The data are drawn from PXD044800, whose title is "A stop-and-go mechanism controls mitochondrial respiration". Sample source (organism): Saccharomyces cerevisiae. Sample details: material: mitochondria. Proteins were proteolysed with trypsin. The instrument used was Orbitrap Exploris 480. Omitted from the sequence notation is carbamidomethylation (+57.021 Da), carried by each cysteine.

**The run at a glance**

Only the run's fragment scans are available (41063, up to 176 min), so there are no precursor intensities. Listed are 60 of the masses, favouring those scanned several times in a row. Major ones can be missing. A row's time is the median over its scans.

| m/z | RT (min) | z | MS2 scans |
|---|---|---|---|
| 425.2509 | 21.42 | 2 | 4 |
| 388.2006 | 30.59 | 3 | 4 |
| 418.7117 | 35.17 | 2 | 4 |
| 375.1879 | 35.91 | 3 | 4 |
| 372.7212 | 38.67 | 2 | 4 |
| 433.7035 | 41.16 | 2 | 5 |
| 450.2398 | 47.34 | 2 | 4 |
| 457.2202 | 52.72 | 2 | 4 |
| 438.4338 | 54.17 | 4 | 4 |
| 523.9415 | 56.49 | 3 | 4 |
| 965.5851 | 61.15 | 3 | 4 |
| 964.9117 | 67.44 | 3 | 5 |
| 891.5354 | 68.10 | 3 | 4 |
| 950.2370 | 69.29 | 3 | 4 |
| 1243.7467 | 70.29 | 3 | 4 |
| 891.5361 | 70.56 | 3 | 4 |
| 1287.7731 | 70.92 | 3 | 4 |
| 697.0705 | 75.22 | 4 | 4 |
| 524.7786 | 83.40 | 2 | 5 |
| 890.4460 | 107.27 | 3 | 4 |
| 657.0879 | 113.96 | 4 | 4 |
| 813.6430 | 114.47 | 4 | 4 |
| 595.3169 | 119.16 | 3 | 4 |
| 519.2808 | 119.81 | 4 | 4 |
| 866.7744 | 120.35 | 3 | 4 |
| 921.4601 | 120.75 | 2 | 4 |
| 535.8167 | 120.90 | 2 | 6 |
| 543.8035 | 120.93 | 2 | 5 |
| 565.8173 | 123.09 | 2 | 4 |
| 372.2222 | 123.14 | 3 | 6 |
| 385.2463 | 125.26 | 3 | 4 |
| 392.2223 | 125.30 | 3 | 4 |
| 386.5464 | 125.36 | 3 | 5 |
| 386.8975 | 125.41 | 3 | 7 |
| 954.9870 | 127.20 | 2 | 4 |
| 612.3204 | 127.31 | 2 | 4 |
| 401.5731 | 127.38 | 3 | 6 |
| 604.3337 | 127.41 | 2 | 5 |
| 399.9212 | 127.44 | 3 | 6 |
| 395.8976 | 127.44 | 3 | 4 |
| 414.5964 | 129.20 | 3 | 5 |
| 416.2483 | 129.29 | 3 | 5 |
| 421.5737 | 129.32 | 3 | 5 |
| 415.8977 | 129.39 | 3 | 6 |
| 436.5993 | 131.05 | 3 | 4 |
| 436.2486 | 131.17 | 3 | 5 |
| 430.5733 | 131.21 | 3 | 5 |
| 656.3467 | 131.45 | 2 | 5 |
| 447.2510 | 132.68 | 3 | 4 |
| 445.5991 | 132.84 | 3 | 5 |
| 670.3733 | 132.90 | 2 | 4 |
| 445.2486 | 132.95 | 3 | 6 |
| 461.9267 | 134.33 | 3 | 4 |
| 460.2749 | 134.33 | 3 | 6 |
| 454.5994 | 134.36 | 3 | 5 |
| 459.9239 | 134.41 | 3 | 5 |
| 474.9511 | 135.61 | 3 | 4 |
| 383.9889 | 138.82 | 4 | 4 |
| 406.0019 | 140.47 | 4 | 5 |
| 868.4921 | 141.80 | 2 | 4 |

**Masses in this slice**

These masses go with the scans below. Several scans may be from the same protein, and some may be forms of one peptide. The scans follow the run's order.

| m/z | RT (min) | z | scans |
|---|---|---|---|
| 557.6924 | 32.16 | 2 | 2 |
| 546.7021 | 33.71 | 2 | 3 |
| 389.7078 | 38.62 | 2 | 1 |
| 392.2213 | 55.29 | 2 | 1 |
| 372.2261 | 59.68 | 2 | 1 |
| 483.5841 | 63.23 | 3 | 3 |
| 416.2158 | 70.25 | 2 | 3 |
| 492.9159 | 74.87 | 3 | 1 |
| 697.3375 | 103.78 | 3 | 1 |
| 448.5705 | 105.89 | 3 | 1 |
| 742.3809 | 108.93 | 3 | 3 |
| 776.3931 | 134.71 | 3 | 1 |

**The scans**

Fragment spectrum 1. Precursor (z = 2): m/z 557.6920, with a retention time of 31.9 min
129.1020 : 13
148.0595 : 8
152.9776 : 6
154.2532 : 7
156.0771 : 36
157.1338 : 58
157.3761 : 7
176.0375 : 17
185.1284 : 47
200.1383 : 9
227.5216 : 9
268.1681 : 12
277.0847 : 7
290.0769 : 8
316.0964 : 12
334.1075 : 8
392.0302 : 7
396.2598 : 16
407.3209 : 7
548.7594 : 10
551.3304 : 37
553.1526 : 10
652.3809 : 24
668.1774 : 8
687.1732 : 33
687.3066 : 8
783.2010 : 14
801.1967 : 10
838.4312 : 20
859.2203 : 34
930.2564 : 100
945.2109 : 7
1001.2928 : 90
Fragment matches: 930.2564 y9, 1001.2928 y10, 157.1338 a2, 185.1284 b2, 859.2203 y8, 687.1732 y6, 148.0595 y1
Putative peptide: IAAGDGDDDDE with a sodium ion in place of a proton (+21.982 Da); the site is not settled (strong)

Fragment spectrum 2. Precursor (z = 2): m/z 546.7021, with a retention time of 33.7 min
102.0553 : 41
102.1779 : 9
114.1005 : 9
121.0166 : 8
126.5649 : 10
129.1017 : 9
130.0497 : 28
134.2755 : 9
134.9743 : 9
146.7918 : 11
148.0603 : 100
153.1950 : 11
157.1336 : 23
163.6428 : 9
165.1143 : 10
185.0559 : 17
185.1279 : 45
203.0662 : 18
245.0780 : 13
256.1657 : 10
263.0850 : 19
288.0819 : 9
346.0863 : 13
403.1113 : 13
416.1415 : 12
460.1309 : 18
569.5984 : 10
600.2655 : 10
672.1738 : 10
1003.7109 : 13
Fragment matches: 148.0603 y1, 185.1279 b2, 102.0553 imm E, 130.0497 y1-H2O, 157.1336 a2, 263.0850 y2, 403.1113 int(DGDD), 346.0863 int(DDD), 245.0780 y2-H2O, 600.2655 b7, 256.1657 b3, 288.0819 int(DGD)
Putative peptide: IAAGDGDDDDE (very strong)

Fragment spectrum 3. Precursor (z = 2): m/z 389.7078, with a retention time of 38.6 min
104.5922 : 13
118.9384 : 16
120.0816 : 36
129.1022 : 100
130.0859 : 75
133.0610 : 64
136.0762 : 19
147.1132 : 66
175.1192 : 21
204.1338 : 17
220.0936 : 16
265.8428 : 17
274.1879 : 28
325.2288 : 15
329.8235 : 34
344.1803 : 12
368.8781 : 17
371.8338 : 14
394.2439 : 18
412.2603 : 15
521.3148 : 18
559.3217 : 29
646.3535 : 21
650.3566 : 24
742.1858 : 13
Fragment matches: 133.0610 y1, 120.0816 imm F, 559.3217 b5, 646.3535 b6, 394.2439 b4-H2O, 220.0936 y2, 412.2603 b4, 325.2288 b3
Putative peptide: KPVSFSN (strong)

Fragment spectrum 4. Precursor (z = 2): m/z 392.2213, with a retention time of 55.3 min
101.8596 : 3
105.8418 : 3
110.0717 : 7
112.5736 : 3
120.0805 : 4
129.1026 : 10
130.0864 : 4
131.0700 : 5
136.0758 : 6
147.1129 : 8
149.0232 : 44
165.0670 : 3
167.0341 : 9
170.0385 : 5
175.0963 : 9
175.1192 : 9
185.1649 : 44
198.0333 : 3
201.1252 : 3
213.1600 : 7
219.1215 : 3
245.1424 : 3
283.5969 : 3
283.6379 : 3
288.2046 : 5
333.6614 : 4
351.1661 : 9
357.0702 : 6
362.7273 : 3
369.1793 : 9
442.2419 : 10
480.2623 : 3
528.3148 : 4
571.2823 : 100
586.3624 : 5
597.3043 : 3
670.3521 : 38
Fragment matches: 571.2823 y5, 185.1649 a2, 670.3521 y6, 442.2419 y4, 175.1192 y1, 213.1600 b2, 288.2046 y2
Putative peptide: LVED(-18.01)GIR (strong)

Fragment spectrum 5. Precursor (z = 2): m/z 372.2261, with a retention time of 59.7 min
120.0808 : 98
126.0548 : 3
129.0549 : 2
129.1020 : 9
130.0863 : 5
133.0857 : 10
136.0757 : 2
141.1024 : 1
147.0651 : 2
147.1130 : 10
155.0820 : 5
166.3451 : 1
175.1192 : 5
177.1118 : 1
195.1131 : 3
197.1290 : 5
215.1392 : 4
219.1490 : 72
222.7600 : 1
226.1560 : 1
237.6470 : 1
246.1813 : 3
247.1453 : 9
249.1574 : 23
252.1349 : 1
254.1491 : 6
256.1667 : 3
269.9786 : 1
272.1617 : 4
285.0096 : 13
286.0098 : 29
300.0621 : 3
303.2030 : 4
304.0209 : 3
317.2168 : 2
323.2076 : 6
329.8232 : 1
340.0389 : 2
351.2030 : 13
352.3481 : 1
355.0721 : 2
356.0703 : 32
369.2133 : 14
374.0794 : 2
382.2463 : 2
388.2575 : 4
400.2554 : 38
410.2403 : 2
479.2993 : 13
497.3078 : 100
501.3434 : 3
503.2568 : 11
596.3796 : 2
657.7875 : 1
Fragment matches: 497.3078 y5, 120.0808 imm F, 219.1490 a2, 400.2554 y4, 249.1574 y5++, 351.2030 int(VPPG), 147.1130 y1, 247.1453 b2, 129.1020 y1-H2O, 254.1491 int(PGV), 155.0820 int(PG), 130.0863 y1-NH3, 197.1290 int(VP), 303.2030 y3, 246.1813 y2, 195.1131 int(PP), 596.3796 y6, 382.2463 y4-H2O, 252.1349 int(PPG)
Putative peptide: FVPPGVK (very strong)

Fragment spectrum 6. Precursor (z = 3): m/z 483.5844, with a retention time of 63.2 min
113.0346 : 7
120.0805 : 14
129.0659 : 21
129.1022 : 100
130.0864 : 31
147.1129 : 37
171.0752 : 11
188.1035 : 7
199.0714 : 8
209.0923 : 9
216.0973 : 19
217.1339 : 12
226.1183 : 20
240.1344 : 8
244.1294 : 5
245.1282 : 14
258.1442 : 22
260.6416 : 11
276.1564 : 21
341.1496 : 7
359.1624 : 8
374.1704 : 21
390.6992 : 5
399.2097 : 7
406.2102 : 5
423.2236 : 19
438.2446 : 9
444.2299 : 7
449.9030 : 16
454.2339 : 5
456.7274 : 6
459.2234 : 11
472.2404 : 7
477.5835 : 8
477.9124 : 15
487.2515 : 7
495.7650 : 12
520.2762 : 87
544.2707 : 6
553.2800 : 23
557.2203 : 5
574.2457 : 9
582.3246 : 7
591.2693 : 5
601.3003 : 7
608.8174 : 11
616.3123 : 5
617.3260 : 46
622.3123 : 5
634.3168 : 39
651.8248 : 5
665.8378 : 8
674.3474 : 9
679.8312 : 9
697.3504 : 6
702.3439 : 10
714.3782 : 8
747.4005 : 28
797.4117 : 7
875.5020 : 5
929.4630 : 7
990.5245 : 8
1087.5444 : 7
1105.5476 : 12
Fragment matches: 129.1022 y1-H2O, 520.2762 y4, 617.3260 y10++, 634.3168 y5, 147.1129 y1, 130.0864 y1-NH3, 747.4005 y6, 553.2800 y9++, 258.1442 y2-H2O, 374.1704 int(PFE), 276.1564 y2, 216.0973 b2, 423.2236 y3, 449.9030 y11+++, 477.9124 precursor-NH3+++, 245.1282 int(PF), 120.0805 imm F, 495.7650 y8++, 217.1339 int(PF-CO), 1105.5476 y9, 459.2234 b4, 260.6416 y4++, 608.8174 y10-NH3++, 702.3439 b6, 574.2457 b5, 674.3474 y11++, 199.0714 b2-NH3, 990.5245 y8, 477.5835 precursor-H2O+++, 665.8378 y11-NH3++, 929.4630 b8, 399.2097 b7-H2O++, 1087.5444 y9-H2O, 487.2515 y8-NH3++, 188.1035 a2, 472.2404 int(DDKL), 797.4117 b7-H2O, 544.2707 y9-H2O++, 456.7274 b8-NH3++, 244.1294 int(KD), 616.3123 y5-H2O, 557.2203 b5-NH3, 651.8248 b11++, 875.5020 y7
Putative peptide: TNKDDKLNPFEK (very strong)

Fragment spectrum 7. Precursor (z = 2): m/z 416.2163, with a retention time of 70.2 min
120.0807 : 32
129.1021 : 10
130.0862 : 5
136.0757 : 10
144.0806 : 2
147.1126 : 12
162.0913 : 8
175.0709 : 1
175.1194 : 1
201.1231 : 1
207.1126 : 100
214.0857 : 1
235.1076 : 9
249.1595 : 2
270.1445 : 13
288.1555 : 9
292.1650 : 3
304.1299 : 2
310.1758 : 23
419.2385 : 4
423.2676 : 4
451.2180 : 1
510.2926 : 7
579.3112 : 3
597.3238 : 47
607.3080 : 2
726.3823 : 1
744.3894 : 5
Fragment matches: 207.1126 a2, 597.3238 y5, 120.0807 imm F, 310.1758 y2, 270.1445 int(SSL-H2O), 147.1126 y1, 136.0757 imm Y, 129.1021 y1-H2O, 288.1555 int(SSL), 235.1076 b2, 510.2926 y4, 744.3894 y6, 130.0862 y1-NH3, 292.1650 y2-H2O, 579.3112 y5-H2O, 304.1299 b3-H2O, 726.3823 y6-H2O, 175.0709 int(SS), 451.2180 int(SSLY), 201.1231 int(SL)
Putative peptide: SFSSLYK (very strong)

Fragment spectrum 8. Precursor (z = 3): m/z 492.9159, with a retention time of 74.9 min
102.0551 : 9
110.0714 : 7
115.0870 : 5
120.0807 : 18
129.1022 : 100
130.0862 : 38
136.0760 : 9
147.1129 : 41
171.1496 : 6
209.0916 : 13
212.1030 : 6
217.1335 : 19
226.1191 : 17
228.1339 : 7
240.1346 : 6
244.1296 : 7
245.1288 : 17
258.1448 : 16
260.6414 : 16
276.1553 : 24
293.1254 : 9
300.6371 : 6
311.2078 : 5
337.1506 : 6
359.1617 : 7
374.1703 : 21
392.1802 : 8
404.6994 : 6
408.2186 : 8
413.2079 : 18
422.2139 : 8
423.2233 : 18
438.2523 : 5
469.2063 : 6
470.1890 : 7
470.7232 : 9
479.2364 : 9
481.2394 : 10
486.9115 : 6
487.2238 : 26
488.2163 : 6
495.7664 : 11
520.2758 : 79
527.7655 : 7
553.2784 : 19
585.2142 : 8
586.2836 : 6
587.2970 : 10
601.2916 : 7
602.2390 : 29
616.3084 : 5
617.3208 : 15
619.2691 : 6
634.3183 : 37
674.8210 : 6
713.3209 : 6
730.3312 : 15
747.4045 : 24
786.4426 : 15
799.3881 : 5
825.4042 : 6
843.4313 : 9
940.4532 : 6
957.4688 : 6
Against scan 6, this peptide measures about 27.99 Da heavier. Recurring here: scan 6's y3, y4, y4++, y5, y6, y8++, y9++ and y10++. Moved by the same mass: that scan's b5 to 602.2390, b6 to 730.3312, b8 to 957.4688.
Fragment matches: 129.1022 y1-H2O, 520.2758 y4, 147.1129 y1, 130.0862 y1-NH3, 634.3183 y5, 602.2390 b5, 276.1553 y2, 747.4045 y6, 374.1703 int(PFE), 553.2784 y9++, 217.1335 int(PF-CO), 423.2233 y3, 120.0807 imm F, 413.2079 b7-H2O++, 245.1288 int(PF), 258.1448 y2-H2O, 260.6414 y4++, 617.3208 y10++, 730.3312 b6, 495.7664 y8++, 470.7232 b8-NH3++, 843.4313 b7, 102.0551 a1, 479.2364 b8++, 585.2142 b5-NH3, 422.2139 b7++, 601.2916 b10++, 470.1890 b4-NH3, 244.1296 int(KD), 527.7655 b9++, 228.1339 int(LN), 825.4042 b7-H2O, 957.4688 b8, 488.2163 int(NPFE), 486.9115 precursor-H2O+++, 212.1030 int(NP), 469.2063 b4-H2O, 438.2523 y7++, 616.3084 y5-H2O
Putative peptide: (+27.99)-TNKDDKLNPFEK (strong)

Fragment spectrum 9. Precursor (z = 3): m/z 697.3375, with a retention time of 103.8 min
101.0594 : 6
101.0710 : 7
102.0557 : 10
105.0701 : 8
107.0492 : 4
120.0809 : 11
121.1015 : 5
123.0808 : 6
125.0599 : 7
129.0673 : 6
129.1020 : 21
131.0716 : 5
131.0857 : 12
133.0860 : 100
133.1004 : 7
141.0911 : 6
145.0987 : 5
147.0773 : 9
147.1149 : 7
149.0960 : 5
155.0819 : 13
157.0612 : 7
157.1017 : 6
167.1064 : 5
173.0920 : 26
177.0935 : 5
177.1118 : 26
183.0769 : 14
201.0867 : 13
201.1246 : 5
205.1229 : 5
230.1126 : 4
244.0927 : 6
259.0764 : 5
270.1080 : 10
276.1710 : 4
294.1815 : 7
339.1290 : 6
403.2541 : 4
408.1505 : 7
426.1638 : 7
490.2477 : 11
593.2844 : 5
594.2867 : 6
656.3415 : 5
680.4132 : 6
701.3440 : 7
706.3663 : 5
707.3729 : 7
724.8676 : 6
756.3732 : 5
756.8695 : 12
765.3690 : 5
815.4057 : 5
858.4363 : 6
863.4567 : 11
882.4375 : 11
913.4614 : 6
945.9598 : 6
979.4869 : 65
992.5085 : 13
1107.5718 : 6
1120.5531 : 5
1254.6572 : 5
Fragment matches: 979.4869 y8, 173.0920 a2, 129.1020 y1-H2O, 183.0769 b2-H2O, 201.0867 b2, 756.8695 y12-NH3++, 490.2477 y8++, 882.4375 y7, 120.0809 imm F, 270.1080 b3-H2O, 102.0557 a1, 101.0710 imm Q, 701.3440 y11++, 294.1815 y2, 147.1149 y1, 858.4363 y14++, 1107.5718 y9, 765.3690 y12++, 756.3732 y12-H2O++, 656.3415 y5, 1254.6572 y10, 276.1710 y2-H2O
Putative peptide: EASSSVQM(+15.99)FKPPEFSQFK (very strong)

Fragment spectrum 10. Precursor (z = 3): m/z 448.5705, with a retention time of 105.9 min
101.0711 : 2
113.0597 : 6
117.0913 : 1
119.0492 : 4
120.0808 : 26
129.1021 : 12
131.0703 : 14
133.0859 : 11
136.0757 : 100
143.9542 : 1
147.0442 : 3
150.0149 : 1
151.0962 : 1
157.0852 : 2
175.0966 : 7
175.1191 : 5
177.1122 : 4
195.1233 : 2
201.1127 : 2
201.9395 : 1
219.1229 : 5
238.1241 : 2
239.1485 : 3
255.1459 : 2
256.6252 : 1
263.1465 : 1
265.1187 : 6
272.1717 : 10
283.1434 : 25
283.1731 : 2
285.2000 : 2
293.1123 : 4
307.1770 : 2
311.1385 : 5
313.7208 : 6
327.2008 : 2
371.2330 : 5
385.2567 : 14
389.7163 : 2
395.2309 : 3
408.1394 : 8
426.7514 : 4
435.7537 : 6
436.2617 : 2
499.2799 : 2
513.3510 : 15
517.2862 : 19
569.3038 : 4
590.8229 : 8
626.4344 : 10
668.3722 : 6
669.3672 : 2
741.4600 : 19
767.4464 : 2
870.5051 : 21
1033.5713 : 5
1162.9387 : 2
Fragment matches: 136.0757 imm Y, 120.0808 imm F, 283.1434 a2, 870.5051 y7, 741.4600 y6, 517.2862 y8++, 513.3510 y4, 385.2567 y3, 626.4344 y5, 272.1717 y2, 408.1394 int(YED), 590.8229 y9++, 435.7537 y7++, 265.1187 int(YE-CO), 313.7208 y5++, 175.1191 y1, 311.1385 b2, 371.2330 y6++, 1033.5713 y8, 426.7514 y7-H2O++, 293.1123 int(YE), 255.1459 y2-NH3
Putative peptide: YFYEDLKLPR (very strong)

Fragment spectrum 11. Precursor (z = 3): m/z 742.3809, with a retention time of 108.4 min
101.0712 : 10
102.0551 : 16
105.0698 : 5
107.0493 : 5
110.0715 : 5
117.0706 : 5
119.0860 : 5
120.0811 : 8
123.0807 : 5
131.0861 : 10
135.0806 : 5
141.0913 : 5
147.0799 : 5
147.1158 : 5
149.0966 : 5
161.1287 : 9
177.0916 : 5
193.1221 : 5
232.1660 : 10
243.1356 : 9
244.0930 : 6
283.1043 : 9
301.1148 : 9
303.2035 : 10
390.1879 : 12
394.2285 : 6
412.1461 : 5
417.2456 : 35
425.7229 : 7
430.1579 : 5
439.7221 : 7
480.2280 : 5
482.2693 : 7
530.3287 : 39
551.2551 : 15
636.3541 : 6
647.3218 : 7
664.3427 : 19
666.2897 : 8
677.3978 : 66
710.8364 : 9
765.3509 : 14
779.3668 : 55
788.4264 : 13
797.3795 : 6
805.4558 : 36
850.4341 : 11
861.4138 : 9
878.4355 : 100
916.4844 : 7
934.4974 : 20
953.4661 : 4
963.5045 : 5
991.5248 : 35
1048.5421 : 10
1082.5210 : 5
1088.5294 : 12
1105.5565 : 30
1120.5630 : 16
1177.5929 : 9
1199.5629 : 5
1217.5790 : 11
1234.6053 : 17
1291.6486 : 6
Fragment matches: none made
Putative peptide: none found

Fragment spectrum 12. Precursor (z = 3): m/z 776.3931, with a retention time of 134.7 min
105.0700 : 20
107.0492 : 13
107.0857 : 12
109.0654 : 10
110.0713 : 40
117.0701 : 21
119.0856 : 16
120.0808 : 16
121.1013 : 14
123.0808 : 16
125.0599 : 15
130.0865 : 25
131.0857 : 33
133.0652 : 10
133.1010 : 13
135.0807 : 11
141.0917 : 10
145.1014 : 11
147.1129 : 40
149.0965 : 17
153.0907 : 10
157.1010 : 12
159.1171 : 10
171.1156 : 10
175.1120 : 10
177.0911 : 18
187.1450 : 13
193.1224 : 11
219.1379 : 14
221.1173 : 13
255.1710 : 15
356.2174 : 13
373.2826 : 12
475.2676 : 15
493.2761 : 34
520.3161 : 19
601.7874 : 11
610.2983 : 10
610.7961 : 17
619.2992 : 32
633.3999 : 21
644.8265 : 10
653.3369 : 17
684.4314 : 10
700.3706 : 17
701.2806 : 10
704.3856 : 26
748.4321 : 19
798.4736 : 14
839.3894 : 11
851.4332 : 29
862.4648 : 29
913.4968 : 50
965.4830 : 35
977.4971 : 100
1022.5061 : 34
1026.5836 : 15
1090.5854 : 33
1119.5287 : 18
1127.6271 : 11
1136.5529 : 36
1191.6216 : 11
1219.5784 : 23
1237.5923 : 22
Fragment matches: 977.4971 y8, 913.4968 y8-CH4SO, 147.1129 y1, 110.0713 imm H, 1136.5529 b10, 965.4830 b8, 493.2761 b4, 1022.5061 b9, 1090.5854 y9, 619.2992 b11++, 862.4648 y7, 851.4332 b7, 704.3856 b6, 130.0865 y1-NH3, 1219.5784 b11-H2O, 1237.5923 b11, 633.3999 y5, 520.3161 y4, 748.4321 y6, 1119.5287 b10-NH3, 610.7961 b11-NH3++, 653.3369 y11++, 120.0808 imm F, 475.2676 b4-H2O, 1026.5836 y9-CH4SO, 255.1710 b2, 798.4736 y7-CH4SO, 187.1450 y3++, 356.2174 b3, 373.2826 y3, 1127.6271 y10-CH4SO, 1191.6216 y10, 839.3894 b15-NH3++, 610.2983 b11-H2O++, 684.4314 y6-CH4SO, 644.8265 y11-NH3++
Putative peptide: (+27.99)-IITHPNFNGNTLDNDIM(+15.99)LIK (strong)

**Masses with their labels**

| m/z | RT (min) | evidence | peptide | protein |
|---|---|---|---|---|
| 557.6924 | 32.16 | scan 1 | IAAGDGDDDDE with a sodium ion in place of a proton (+21.982 Da) (unlocalised) | QCR9 |
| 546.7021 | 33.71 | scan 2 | IAAGDGDDDDE | QCR9 |
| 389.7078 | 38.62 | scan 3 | KPVSFSN | YHM2 |
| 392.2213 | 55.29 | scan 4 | LVED(-18.01)GIR | YHM2 |
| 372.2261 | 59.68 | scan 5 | FVPPGVK | CBP3 |
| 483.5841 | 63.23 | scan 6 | TNKDDKLNPFEK | YHM2 |
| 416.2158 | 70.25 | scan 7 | SFSSLYK | QCR9 (or a close relative) |
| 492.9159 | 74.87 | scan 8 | (+27.99)-TNKDDKLNPFEK | YHM2 |
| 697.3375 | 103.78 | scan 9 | EASSSVQM(+15.99)FKPPEFSQFK | TIM18 |
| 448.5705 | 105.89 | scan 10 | YFYEDLKLPR | CBP3 |
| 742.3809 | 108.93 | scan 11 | not assigned | - |
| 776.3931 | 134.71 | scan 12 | (+27.99)-IITHPNFNGNTLDNDIM(+15.99)LIK | Trypsin (P00761) of Sus scrofa, a contaminant |

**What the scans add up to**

- Scans 1, 2 and 7: 2 peptides of Cytochrome b-c1 complex subunit 9, mitochondrial (QCR9, P22289). These scans cover residues 2-8 and 56-66 of its 66 residues. 1 of the peptides could also come from a close relative.
- Scans 3, 4, 6 and 8: 3 peptides of Citrate/oxoglutarate carrier protein (YHM2, Q04013). These scans cover residues 16-22, 195-201 and 207-218 of its 314 residues.
- Scans 5 and 10: 2 peptides of Protein CBP3, mitochondrial (CBP3, P21560). These scans cover residues 142-151 and 288-294 of its 335 residues.